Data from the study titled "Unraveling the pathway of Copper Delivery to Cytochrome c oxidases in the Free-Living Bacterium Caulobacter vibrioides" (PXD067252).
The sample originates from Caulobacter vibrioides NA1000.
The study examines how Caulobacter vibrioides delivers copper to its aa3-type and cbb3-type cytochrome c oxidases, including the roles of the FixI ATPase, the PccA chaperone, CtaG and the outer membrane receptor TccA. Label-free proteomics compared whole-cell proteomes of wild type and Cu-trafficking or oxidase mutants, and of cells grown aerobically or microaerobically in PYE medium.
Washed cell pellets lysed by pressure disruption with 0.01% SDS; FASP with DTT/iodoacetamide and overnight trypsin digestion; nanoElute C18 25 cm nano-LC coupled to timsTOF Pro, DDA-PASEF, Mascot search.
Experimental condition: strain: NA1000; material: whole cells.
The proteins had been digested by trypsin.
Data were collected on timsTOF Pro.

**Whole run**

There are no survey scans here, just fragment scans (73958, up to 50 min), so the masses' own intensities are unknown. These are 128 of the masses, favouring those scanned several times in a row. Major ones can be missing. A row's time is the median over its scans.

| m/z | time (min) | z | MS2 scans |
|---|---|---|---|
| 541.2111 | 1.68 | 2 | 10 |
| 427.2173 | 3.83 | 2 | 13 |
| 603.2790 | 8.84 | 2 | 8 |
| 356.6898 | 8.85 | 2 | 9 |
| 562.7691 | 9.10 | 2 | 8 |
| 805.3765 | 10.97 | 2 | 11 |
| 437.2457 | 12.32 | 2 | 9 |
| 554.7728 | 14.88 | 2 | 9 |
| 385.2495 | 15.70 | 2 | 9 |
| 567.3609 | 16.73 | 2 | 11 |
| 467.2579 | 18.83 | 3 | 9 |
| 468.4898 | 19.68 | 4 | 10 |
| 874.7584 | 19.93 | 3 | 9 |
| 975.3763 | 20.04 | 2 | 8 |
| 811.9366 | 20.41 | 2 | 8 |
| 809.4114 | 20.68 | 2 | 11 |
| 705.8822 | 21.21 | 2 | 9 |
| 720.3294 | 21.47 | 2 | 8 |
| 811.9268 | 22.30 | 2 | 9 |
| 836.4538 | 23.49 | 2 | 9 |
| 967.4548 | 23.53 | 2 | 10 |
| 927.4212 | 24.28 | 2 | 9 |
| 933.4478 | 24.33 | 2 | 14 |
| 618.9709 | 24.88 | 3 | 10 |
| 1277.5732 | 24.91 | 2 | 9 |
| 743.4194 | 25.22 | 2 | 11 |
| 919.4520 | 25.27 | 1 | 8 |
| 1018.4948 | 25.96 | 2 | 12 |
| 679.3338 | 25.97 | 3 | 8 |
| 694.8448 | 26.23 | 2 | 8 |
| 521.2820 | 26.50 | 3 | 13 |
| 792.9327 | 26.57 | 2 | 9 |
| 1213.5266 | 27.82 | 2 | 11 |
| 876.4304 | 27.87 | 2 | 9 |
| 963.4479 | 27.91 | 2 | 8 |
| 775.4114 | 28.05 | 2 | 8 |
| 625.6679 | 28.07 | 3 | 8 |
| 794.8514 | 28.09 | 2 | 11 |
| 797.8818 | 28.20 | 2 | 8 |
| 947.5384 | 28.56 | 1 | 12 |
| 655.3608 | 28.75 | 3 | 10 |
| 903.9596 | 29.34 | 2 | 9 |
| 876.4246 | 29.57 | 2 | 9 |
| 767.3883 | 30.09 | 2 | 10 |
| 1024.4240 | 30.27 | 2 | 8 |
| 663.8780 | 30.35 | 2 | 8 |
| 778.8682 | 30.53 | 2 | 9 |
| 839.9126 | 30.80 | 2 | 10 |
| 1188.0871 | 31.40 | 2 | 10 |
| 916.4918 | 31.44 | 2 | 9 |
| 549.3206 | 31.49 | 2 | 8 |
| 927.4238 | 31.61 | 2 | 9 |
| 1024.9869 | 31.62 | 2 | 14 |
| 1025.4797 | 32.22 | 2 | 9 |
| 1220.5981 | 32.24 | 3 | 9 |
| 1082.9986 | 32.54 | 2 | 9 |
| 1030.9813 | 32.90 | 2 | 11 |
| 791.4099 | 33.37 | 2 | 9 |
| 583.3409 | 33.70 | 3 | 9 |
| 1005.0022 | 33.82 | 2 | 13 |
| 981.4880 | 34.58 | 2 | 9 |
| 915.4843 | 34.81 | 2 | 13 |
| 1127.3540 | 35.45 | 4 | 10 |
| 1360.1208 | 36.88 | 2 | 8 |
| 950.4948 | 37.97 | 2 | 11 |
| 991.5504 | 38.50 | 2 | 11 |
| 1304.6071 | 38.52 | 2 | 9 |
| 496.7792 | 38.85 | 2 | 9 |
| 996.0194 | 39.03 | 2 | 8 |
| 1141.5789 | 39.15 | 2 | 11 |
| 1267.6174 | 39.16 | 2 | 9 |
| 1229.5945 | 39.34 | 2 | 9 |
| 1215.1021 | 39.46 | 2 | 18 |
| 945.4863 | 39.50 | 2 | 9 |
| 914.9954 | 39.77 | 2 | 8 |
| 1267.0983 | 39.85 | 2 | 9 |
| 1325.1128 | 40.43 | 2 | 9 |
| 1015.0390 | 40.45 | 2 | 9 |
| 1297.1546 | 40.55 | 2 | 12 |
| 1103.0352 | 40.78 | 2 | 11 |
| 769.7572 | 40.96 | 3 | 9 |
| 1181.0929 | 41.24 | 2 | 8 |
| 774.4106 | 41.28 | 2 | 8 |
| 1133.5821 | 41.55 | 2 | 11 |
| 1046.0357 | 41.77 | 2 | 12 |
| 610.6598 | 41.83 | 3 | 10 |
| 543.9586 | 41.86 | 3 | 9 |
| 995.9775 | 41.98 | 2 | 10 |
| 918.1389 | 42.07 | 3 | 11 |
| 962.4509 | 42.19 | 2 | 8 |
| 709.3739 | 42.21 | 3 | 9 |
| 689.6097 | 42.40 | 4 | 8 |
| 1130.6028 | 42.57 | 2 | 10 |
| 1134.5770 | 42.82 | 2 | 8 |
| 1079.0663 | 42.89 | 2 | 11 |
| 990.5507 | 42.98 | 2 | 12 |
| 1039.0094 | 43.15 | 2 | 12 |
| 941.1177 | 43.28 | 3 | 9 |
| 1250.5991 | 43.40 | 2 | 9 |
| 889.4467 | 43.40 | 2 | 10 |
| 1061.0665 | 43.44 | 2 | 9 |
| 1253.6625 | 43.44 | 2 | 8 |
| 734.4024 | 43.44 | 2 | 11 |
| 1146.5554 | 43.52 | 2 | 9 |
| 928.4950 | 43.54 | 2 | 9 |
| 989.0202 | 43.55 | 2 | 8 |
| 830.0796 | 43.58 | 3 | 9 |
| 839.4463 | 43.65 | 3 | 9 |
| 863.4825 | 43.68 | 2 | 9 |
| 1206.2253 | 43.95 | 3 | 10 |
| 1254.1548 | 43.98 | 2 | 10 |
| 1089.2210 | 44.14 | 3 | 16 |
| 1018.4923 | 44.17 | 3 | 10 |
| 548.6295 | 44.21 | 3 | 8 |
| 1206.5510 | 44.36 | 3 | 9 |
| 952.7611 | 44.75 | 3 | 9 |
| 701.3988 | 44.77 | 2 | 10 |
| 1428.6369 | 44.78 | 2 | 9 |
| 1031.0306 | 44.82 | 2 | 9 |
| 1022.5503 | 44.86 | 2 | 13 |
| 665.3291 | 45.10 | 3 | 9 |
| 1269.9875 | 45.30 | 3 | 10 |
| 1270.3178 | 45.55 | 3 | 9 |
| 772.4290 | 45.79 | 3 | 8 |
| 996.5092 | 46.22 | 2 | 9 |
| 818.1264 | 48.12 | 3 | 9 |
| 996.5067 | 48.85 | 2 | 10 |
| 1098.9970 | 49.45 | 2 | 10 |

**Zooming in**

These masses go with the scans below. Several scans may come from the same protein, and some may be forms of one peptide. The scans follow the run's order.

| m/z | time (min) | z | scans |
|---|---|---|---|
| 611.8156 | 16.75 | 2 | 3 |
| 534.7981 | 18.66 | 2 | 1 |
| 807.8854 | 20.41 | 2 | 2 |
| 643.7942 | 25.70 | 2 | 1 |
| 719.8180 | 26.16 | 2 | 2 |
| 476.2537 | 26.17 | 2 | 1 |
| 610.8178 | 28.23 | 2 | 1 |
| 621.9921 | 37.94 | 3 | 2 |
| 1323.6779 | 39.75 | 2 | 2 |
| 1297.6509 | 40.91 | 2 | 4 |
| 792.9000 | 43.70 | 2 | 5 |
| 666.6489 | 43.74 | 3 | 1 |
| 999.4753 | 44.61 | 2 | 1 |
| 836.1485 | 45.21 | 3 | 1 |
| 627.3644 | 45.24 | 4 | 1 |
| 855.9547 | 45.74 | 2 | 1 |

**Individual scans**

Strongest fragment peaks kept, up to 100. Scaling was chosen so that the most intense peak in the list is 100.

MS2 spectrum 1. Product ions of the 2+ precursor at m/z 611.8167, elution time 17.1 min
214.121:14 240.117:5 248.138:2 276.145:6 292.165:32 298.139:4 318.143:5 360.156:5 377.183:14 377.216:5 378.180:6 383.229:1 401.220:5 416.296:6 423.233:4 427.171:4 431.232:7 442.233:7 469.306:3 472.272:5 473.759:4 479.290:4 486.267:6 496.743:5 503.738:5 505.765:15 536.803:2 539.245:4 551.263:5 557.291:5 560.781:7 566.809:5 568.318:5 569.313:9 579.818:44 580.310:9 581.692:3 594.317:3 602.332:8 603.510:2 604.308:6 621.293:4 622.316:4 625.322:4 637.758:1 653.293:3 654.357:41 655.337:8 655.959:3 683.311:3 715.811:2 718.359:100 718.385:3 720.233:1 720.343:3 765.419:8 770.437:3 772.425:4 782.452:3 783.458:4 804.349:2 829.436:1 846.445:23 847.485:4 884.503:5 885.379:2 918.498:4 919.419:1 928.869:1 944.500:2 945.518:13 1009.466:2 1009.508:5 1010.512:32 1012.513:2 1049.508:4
Labelled peaks: b2 = 214.121, PAE internal = 298.139, b3-NH3 = 360.156, b3 = 377.183, y4-CH4SO = 486.267, y8-NH3++ = 496.743, prec-CH4SO++ = 579.818, b5 = 602.332, y5 = 621.293, y6-CH4SO = 654.357, y6 = 718.359, y7-CH4SO = 782.452, y7-NH3 = 829.436, y7 = 846.445, y8-CH4SO = 945.518, y8 = 1009.508
Shortlist: {"NVYKPAEM[+15.9949]VR": 0.90}
Protein: a variant or close relative of UDP-glucose 6-dehydrogenase (CCNA_02464, A0A0H3C951)

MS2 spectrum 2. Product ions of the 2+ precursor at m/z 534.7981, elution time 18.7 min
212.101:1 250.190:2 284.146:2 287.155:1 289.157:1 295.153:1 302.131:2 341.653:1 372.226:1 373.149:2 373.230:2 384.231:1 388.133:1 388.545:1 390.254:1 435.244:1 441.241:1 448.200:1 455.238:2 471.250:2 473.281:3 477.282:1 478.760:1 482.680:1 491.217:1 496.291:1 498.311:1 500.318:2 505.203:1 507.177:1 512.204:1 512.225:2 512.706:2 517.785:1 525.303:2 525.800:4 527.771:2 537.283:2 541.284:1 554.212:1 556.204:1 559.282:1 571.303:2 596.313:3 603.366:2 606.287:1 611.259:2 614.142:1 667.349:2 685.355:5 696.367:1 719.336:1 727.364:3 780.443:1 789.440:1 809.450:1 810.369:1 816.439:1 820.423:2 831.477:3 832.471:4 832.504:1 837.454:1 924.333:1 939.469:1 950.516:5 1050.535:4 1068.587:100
Labelled peaks: y3 = 289.157, b3 = 384.231, y5 = 473.281, prec-H2O++ = 525.800, b5 = 596.313, b6 = 667.349, y7 = 685.355, b7 = 780.443, b8-NH3 = 820.423, b8 = 837.454, prec = 1068.587
Shortlist: {"LNRPDALGGR": 0.90}
Protein: Glutathione-regulated potassium-efflux system protein kefC (CCNA_03611, A0A0H3CDT7)

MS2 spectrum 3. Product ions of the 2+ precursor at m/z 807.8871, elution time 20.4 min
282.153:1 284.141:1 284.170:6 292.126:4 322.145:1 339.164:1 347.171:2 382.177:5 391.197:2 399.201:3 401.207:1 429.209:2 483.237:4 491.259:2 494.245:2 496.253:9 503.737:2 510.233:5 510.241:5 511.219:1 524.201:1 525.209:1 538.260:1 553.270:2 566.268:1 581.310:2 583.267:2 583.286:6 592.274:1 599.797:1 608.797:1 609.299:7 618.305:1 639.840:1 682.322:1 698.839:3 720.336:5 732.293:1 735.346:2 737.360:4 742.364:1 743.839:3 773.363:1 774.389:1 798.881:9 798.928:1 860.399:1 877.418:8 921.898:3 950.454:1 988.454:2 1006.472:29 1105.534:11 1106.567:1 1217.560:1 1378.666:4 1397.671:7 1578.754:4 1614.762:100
Labelled peaks: y2 = 284.170, YQ internal = 292.126, b3 = 382.177, YQV internal = 391.197, y3 = 399.201, y4 = 496.253, y10++ = 503.737, b4 = 510.233, y11++ = 553.270, y5-NH3 = 566.268, a5 = 581.310, y5 = 583.286, b5-NH3 = 592.274, b12-H2O++ = 599.797, b12++ = 608.797, b5 = 609.299, y13++ = 698.839, y6 = 720.336, b7 = 737.360, prec-H2O++ = 798.881, y8-H2O = 860.399, b9-H2O = 877.418, y10-H2O = 988.454, y10 = 1006.472, y11 = 1105.534, y13-H2O = 1378.666, prec = 1614.762
Shortlist: {"AFYQVGAASHSPDHK": 0.99}
Protein: Protease II PtrB (ptrB, A0A0H3C724)

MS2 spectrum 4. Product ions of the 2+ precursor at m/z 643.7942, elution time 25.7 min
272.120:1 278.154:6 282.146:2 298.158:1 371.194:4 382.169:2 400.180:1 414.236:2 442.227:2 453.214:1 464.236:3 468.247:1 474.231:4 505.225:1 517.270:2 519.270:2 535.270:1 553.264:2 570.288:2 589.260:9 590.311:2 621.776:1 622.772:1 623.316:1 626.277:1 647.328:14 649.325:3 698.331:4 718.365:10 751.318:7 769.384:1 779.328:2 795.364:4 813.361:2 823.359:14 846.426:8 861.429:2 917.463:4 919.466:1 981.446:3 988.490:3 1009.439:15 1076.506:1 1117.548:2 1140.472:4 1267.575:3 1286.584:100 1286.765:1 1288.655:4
Labelled peaks: y2 = 278.154, y3 = 464.236, b4 = 474.231, b8++ = 505.225, y4 = 535.270, b5 = 589.260, y5 = 698.331, a7 = 795.364, y6 = 813.361, b7 = 823.359, a8 = 981.446, b8 = 1009.439, b9 = 1140.472, prec = 1286.584
Shortlist: {"TRTDDYAWMK": 0.99}
Protein: Protease II PtrB (ptrB, A0A0H3C724)
Likely also present: GIEAAQAGAAC[+57.0215]LR/2 at m/z 644.33, with b4 = 371.194, b5 = 442.227, y4 = 519.270, b6 = 570.288, y5 = 590.311, y6 = 647.328, y7 = 718.365, b9 = 769.384, y8 = 846.426, y9 = 917.463, y11 = 1117.548

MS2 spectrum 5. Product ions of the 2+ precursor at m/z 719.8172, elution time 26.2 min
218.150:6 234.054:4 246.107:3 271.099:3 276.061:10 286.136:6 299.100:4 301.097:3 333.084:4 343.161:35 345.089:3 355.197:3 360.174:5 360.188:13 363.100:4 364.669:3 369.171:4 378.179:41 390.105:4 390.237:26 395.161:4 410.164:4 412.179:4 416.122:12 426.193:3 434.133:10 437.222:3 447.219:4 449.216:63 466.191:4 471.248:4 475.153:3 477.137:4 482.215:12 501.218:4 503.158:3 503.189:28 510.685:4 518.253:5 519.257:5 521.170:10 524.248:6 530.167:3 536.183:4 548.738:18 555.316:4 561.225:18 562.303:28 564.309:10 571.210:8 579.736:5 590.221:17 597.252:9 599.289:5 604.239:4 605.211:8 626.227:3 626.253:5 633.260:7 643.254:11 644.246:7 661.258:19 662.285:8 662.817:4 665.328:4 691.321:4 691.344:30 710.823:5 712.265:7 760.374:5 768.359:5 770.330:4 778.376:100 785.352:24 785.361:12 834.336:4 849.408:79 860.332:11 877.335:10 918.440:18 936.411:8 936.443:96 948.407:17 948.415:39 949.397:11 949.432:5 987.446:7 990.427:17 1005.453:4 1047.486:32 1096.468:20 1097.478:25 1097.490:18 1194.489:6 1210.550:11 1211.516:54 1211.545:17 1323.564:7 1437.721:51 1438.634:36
Labelled peaks: y2 = 218.150, SAS internal = 246.107, b4 = 343.161, y3 = 378.179, DC[+57.0215]SA internal = 434.133, y4 = 449.216, b5 = 503.189, y10++ = 548.738, y5 = 562.303, b6 = 590.221, y11-H2O++ = 597.252, b7-H2O = 643.254, b7 = 661.258, y6 = 691.344, prec-H2O++ = 710.823, y7-H2O = 760.374, y7 = 778.376, y8 = 849.408, b9 = 877.335, y9-H2O = 918.440, y9 = 936.443, b10 = 990.427, y10 = 1096.468, y10 isotope = 1097.478, y11-NH3 = 1194.489, y11 = 1211.516, prec = 1438.634
Shortlist: {"GGLDC[+57.0215]SASEIAC[+57.0215]AK": 0.65, "GGLDC[+57.0215]SASELAC[+57.0215]AK": 0.30}
Leucine and isoleucine cannot be told apart here.
Protein: Esterase lipase family protein (CCNA_00037, A0A0H3C2K6)
Likely also present: ILYVYGEEHASR/2 at m/z 718.86, with b3 = 390.237, y5 = 599.289, y7 = 785.352, y8 = 948.415, y9 = 1047.486, y10 = 1210.550

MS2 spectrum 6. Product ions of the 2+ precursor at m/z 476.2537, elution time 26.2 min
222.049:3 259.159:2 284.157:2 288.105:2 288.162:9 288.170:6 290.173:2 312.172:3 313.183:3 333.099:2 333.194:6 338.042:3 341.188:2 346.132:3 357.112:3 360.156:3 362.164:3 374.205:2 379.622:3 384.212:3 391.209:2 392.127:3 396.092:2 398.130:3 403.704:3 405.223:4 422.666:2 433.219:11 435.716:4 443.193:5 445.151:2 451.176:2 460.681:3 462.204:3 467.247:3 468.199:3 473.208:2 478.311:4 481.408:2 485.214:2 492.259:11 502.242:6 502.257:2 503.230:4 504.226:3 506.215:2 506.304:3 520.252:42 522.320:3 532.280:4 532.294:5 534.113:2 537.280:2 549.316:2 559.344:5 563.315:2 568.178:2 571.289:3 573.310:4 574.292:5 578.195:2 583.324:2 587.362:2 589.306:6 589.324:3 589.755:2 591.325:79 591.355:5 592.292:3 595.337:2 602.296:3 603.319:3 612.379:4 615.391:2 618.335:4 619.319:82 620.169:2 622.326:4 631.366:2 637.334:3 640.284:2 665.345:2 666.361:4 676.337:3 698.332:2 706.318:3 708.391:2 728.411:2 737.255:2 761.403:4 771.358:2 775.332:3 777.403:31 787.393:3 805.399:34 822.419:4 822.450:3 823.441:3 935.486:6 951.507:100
Labelled peaks: y2 = 333.194, a3 = 405.223, b3 = 433.219, prec-H2O++ = 467.247, a4 = 492.259, b4-H2O = 502.242, b4-NH3 = 503.230, b4 = 520.252, a5 = 591.325, b5-NH3 = 602.296, b5 = 619.319, y5 = 666.361, a6 = 777.403, b6-H2O = 787.393, b6 = 805.399, prec = 951.507
Shortlist: {"REFSVWK": 0.90}
Protein: Esterase lipase family protein (CCNA_00037, A0A0H3C2K6)

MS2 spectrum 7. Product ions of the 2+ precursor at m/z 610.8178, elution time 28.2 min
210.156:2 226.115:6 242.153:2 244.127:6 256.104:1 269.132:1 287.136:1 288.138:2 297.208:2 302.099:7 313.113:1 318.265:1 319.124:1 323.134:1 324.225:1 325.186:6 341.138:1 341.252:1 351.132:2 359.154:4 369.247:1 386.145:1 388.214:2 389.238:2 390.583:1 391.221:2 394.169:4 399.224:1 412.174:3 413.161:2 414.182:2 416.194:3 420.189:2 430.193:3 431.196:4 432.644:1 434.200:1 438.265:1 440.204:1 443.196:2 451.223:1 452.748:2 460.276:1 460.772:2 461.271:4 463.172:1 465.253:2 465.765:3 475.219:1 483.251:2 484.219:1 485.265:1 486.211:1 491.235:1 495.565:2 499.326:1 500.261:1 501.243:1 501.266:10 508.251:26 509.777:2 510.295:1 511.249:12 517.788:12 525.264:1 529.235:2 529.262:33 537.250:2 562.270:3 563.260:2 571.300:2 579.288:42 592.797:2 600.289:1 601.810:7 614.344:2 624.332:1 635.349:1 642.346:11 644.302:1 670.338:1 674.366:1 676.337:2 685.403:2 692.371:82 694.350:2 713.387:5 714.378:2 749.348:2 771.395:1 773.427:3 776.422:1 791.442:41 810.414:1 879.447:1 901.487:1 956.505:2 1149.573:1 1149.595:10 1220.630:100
Labelled peaks: DK internal = 244.127, y2-NH3 = 287.136, b3 = 302.099, KVL internal = 341.252, DDK internal = 359.154, b4-NH3 = 413.161, b4 = 430.193, y3-NH3 = 434.200, y3 = 451.223, y8++ = 460.276, a5 = 501.266, y4 = 508.251, b5-H2O = 511.249, y9++ = 517.788, b5 = 529.262, y5-NH3 = 562.270, y5 = 579.288, prec-H2O++ = 601.810, b6-H2O = 624.332, b6 = 642.346, y6-H2O = 674.366, y6 = 692.371, b7 = 713.387, y7-H2O = 773.427, y7 = 791.442, y10 = 1149.595, prec = 1220.630
Shortlist: {"ADDKVLAGFER": 0.99}
Protein: Esterase lipase family protein (CCNA_00037, A0A0H3C2K6)

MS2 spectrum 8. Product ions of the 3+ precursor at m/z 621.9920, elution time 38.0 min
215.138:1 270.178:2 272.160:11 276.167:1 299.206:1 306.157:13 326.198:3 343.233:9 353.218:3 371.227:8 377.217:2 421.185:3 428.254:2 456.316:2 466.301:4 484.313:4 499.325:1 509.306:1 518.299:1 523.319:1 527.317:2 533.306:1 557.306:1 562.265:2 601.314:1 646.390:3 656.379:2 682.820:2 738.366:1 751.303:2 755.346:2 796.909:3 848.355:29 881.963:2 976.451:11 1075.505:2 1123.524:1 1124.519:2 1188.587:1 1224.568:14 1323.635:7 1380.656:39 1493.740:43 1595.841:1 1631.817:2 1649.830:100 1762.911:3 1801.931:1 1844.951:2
Labelled peaks: b2 = 215.138, b3 = 272.160, y2 = 306.157, a4 = 343.233, b4-H2O = 353.218, b4 = 371.227, TFK internal = 377.217, y3 = 421.185, a5 = 456.316, b5-H2O = 466.301, b5 = 484.313, b6-H2O = 523.319, y9++ = 562.265, y13-H2O++ = 738.366, y6 = 751.303, y14++ = 796.909, y7 = 848.355, y16++ = 881.963, y8 = 976.451, y9 = 1123.524, y10 = 1224.568, y11 = 1323.635, y12 = 1380.656, y13 = 1493.740, y15-H2O = 1631.817, y15 = 1649.830, y16 = 1762.911
Shortlist: {"TIGVLGVTFKPNTDDMR": 0.99}
Protein: UDP-glucose 6-dehydrogenase (CCNA_02464, A0A0H3C951)

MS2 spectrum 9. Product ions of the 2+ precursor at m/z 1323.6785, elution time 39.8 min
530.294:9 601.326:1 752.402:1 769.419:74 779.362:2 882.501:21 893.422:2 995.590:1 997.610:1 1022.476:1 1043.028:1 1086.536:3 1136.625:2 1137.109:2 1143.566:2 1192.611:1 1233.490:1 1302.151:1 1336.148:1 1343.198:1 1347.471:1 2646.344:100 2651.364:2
Labelled peaks: y5 = 530.294, y6 = 601.326, y8-NH3 = 752.402, y8 = 769.419, y9 = 882.501, b8 = 893.422, y10 = 995.590, y20++ = 1043.028, y21++ = 1086.536, y23++ = 1192.611, prec = 2646.344
Shortlist: {"YVVISC[+57.0215]GNQETSEALLIPAANPTAK": 0.90}
Protein: Protease II PtrB (ptrB, A0A0H3C724)

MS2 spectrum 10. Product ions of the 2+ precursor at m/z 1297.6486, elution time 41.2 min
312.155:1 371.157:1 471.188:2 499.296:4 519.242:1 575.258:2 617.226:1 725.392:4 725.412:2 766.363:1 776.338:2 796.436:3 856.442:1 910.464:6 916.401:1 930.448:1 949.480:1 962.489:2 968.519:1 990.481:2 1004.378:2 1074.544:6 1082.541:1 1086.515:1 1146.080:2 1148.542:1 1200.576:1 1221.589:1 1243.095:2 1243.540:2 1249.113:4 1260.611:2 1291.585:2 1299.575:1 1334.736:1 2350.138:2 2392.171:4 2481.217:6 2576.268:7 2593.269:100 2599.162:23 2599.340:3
Labelled peaks: no assignments
Shortlist: no reliable match
Seems to contain ions of: TTTQSAGEITGNVLFYNAPEPLNR/2 at m/z 1297.14, with y4 = 499.296, b5 = 519.242, y6 = 725.392, b8 = 776.338, y7 = 796.436, b13 = 1260.611

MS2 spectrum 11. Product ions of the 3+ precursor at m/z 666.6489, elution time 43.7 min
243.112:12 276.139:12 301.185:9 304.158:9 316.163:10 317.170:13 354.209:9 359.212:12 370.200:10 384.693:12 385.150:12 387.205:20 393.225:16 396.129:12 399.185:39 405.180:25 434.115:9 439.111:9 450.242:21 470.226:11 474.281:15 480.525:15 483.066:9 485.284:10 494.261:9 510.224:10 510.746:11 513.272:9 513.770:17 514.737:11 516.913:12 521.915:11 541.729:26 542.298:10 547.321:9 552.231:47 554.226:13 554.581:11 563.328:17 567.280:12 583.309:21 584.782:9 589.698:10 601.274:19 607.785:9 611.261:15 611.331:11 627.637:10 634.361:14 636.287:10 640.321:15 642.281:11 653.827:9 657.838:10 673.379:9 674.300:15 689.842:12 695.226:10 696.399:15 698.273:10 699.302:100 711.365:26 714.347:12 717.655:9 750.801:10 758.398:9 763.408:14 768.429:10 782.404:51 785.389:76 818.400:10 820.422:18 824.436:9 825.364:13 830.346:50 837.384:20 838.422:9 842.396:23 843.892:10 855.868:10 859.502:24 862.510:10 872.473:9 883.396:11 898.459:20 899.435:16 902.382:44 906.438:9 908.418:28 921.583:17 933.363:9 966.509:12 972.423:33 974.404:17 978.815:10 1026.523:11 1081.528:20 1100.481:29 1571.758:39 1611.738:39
Labelled peaks: y2-H2O = 276.139, b3 = 316.163, a4 = 359.212, b4 = 387.205, APTE internal = 399.185, y3-H2O = 405.180, y9-H2O++ = 541.729, y4 = 552.231, y5 = 699.302, b7 = 714.347, b8 = 785.389, y6 = 830.346, y7-CH4SO = 837.384, b9 = 898.459, y8-CH4SO = 908.418, y8 = 972.423, b10 = 1026.523, y9 = 1100.481, y14 = 1611.738
Shortlist: {"AMLAPTEALQAAMFEEM[+15.9949]K": 0.99}
Protein: Protease II PtrB (ptrB, A0A0H3C724)

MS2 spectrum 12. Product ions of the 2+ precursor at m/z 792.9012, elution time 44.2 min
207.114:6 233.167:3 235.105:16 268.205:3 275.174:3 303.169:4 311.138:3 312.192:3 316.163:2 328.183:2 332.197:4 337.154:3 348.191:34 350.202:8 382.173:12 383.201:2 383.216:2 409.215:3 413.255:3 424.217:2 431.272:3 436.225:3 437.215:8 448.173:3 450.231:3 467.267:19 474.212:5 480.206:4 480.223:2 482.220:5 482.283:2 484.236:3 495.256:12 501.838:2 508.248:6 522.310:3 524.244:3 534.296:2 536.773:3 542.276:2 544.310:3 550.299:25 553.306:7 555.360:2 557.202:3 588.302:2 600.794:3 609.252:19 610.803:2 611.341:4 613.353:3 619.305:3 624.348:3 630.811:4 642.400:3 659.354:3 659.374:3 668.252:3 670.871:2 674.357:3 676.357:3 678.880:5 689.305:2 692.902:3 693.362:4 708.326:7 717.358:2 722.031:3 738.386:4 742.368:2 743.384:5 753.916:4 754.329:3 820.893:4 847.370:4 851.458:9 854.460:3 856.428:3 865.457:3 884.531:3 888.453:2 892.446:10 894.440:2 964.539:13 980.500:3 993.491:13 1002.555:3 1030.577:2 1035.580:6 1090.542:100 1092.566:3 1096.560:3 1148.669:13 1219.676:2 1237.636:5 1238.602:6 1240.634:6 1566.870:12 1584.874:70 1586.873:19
Labelled peaks: a2 = 207.114, b2 = 235.105, PTL internal = 312.192, AIF internal = 332.197, b3 = 348.191, a4 = 467.267, y4 = 480.206, b4 = 495.256, y10-H2O++ = 536.773, y5 = 609.252, y11-NH3++ = 610.803, PTLAVE internal = 611.341, y11++ = 619.305, b6 = 693.362, y6 = 708.326, y8 = 892.446, y9 = 993.491, y10 = 1090.542, y11 = 1237.636
Shortlist: {"YAIFPTLAVEMSDK": 0.99}
Protein: Ferrichrome-iron receptor (CCNA_01856, A0A0H3C999)

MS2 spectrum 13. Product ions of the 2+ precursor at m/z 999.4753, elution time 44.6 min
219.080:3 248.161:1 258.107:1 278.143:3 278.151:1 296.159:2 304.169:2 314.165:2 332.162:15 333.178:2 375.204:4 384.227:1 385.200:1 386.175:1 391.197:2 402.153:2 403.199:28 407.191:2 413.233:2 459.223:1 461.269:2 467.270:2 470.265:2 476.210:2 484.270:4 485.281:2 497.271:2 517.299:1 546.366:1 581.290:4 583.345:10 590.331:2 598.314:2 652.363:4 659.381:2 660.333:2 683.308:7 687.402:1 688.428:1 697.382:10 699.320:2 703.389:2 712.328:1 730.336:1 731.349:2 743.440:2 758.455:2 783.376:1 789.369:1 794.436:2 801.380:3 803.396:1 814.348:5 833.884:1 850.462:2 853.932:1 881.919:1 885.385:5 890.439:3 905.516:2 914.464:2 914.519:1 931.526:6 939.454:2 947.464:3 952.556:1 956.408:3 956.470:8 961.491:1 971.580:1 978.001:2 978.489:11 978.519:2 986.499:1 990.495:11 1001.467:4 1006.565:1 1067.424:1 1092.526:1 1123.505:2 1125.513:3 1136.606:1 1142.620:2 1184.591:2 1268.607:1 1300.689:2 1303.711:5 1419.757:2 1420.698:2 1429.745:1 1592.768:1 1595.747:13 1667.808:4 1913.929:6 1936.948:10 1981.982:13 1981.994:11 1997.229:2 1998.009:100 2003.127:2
Labelled peaks: b2 = 219.080, y2 = 278.151, a3 = 304.169, b3 = 332.162, a4 = 375.204, b4 = 403.199, y3 = 407.191, y5 = 683.308, y12++ = 699.320, b7-H2O = 712.328, b7 = 730.336, b8-H2O = 783.376, y14-H2O++ = 789.369, b8 = 801.380, y6 = 814.348, y15++ = 833.884, b9-CH4SO = 850.462, y16-NH3++ = 881.919, y7 = 885.385, y16++ = 890.439, b9 = 914.464, y8 = 956.408, b10-CH4SO = 978.519, b12 = 1184.591, y11 = 1268.607, y14 = 1595.747
Shortlist: {"AM[+15.9949]LAPTEALQAAMFEEMK": 0.99}
Protein: Protease II PtrB (ptrB, A0A0H3C724)

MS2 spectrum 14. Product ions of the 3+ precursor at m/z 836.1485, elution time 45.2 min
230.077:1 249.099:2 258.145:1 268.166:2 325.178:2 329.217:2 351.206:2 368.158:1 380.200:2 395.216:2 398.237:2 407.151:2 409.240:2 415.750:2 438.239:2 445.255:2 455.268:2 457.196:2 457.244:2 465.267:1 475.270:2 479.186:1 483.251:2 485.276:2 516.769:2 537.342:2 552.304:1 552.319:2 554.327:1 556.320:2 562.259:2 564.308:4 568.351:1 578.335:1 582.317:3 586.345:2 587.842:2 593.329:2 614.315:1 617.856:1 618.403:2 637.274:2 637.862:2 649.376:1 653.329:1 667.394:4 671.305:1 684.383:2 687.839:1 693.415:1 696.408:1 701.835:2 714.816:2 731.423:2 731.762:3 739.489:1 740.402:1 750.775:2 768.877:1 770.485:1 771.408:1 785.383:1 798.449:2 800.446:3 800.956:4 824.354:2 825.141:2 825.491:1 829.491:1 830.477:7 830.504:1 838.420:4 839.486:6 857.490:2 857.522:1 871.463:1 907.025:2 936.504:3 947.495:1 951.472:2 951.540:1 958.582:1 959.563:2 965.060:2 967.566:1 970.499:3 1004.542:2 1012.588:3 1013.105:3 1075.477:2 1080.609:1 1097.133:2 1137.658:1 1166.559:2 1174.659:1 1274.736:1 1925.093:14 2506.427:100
Labelled peaks: b3 = 258.145, y8++ = 415.750, b6 = 483.251, a7 = 554.327, b7-H2O = 564.308, b12-H2O++ = 578.335, b7 = 582.317, y12++ = 617.856, y13++ = 667.394, y24+++ = 798.449, y15++ = 800.446, y8 = 830.477, b19-H2O++ = 907.025, y9 = 967.566, y19++ = 1012.588, b21-H2O++ = 1013.105, y11 = 1137.658, y18 = 1925.093, prec = 2506.427
Shortlist: {"IGSGPAVIVIHEVPGLHPGVLAFAR": 0.90}
Protein: Esterase lipase family protein (CCNA_00037, A0A0H3C2K6)

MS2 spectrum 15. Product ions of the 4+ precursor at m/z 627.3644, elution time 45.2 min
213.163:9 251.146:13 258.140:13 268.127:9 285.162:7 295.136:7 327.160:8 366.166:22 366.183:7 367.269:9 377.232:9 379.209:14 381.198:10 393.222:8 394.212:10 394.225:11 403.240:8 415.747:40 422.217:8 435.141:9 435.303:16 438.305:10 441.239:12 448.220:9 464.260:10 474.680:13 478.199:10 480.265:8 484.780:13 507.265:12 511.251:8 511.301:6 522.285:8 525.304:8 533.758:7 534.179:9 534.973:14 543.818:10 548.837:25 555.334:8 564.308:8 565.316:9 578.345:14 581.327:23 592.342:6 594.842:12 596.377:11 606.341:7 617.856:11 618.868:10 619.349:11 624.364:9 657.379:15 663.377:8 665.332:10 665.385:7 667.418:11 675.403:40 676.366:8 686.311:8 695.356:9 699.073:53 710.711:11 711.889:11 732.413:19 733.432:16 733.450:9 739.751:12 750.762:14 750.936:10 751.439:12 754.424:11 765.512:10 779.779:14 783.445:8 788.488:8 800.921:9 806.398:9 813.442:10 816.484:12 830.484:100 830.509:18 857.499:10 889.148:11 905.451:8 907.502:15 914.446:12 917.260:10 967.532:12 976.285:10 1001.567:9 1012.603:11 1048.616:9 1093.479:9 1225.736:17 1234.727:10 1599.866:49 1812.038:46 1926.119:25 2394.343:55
Same neutral mass as scan 14, in a different charge state and at about the same time. Shared peaks include that scan's b3, y8, y8++, y12++ and y19++.
Labelled peaks: b3 = 258.140, y3 = 393.222, b5-H2O = 394.212, y8++ = 415.747, y4 = 464.260, b7-H2O = 564.308, y12++ = 617.856, y19+++ = 675.403, y20+++ = 699.073, y7 = 733.432, b23+++ = 754.424, y8-NH3 = 813.442, y8 = 830.484, y9 = 967.532, y19++ = 1012.603, b22-H2O++ = 1048.616, y12 = 1234.727, y15 = 1599.866, y17 = 1812.038
Shortlist: {"IGSGPAVIVIHEVPGLHPGVLAFAR": 0.99}
Protein: Esterase lipase family protein (CCNA_00037, A0A0H3C2K6)

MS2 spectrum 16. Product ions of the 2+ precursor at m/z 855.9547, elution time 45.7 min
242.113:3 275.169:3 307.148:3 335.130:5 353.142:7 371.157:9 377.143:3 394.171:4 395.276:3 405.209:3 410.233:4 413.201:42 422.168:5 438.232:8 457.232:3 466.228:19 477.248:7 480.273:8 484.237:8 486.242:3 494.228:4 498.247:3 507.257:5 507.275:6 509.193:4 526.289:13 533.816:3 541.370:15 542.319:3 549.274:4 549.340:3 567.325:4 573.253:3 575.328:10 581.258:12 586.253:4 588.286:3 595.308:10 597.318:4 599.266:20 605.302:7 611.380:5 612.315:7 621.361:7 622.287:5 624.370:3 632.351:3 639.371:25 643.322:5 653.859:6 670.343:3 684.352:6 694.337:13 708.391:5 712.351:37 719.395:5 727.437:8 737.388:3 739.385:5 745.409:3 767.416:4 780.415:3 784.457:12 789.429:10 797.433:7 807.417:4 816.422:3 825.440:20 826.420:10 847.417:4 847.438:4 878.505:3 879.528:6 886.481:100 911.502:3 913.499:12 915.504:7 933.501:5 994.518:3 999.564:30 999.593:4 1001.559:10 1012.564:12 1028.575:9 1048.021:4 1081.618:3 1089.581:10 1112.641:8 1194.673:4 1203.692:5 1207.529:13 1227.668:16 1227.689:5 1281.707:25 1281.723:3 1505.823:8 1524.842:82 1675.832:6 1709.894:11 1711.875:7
Labelled peaks: y3 = 275.169, b4-H2O = 353.142, b4 = 371.157, PSLD internal = 413.201, b5-H2O = 466.228, y5 = 477.248, b5 = 484.237, PSLDI internal = 526.289, b6-H2O = 581.258, y6-NH3 = 588.286, b6 = 599.266, y6 = 605.302, PALQAM internal = 612.315, PSLDIL internal = 639.371, a7 = 684.352, b7-H2O = 694.337, b7 = 712.351, y8 = 789.429, b8-H2O = 807.417, b8 = 825.440, prec-NH3++ = 847.438, y9 = 886.481, y10 = 999.564, y11 = 1112.641, y12 = 1227.668, y15 = 1524.842
Shortlist: {"DAPSLDILPALQAMGAK": 0.99}
Protein: UDP-glucose 6-dehydrogenase (CCNA_02464, A0A0H3C951)

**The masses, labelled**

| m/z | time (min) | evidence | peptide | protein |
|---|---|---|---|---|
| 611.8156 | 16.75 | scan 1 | NVYKPAEM[+15.9949]VR | a variant or close relative of UDP-glucose 6-dehydrogenase (A0A0H3C951) |
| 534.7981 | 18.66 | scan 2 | LNRPDALGGR | Glutathione-regulated potassium-efflux system protein kefC (A0A0H3CDT7) |
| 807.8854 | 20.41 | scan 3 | AFYQVGAASHSPDHK | ptrB |
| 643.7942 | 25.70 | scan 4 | TRTDDYAWMK | ptrB |
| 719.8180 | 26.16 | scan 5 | GGLDC[+57.0215]SASEIAC[+57.0215]AK (I or L uncertain) | Esterase lipase family protein (A0A0H3C2K6) |
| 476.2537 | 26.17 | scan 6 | REFSVWK | Esterase lipase family protein (A0A0H3C2K6) |
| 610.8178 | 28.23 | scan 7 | ADDKVLAGFER | Esterase lipase family protein (A0A0H3C2K6) |
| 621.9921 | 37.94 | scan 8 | TIGVLGVTFKPNTDDMR | UDP-glucose 6-dehydrogenase (A0A0H3C951) |
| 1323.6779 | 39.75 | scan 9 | YVVISC[+57.0215]GNQETSEALLIPAANPTAK | ptrB |
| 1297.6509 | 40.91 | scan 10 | unlabelled | - |
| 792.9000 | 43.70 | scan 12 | YAIFPTLAVEMSDK | Ferrichrome-iron receptor (A0A0H3C999) |
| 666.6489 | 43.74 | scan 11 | AMLAPTEALQAAMFEEM[+15.9949]K | ptrB |
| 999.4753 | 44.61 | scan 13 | AM[+15.9949]LAPTEALQAAMFEEMK | ptrB |
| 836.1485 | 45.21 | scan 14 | IGSGPAVIVIHEVPGLHPGVLAFAR | Esterase lipase family protein (A0A0H3C2K6) |
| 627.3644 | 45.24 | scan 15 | IGSGPAVIVIHEVPGLHPGVLAFAR | Esterase lipase family protein (A0A0H3C2K6) |
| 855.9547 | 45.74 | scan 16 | DAPSLDILPALQAMGAK | UDP-glucose 6-dehydrogenase (A0A0H3C951) |

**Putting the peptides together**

- Scans 1, 8 and 16: 3 peptides of UDP-glucose 6-dehydrogenase (CCNA_02464, A0A0H3C951) or of its close relatives.
- Scans 3, 4, 9, 11 and 13: 4 peptides of Protease II PtrB (ptrB, A0A0H3C724). These scans cover residues 56-65, 96-113, 169-183 and 279-303 of its 730 residues.
- Scans 5, 6, 7, 14 and 15: 4 peptides of Esterase lipase family protein (CCNA_00037, A0A0H3C2K6). These scans cover residues 2-12, 27-51, 90-96 and 160-173 of its 262 residues.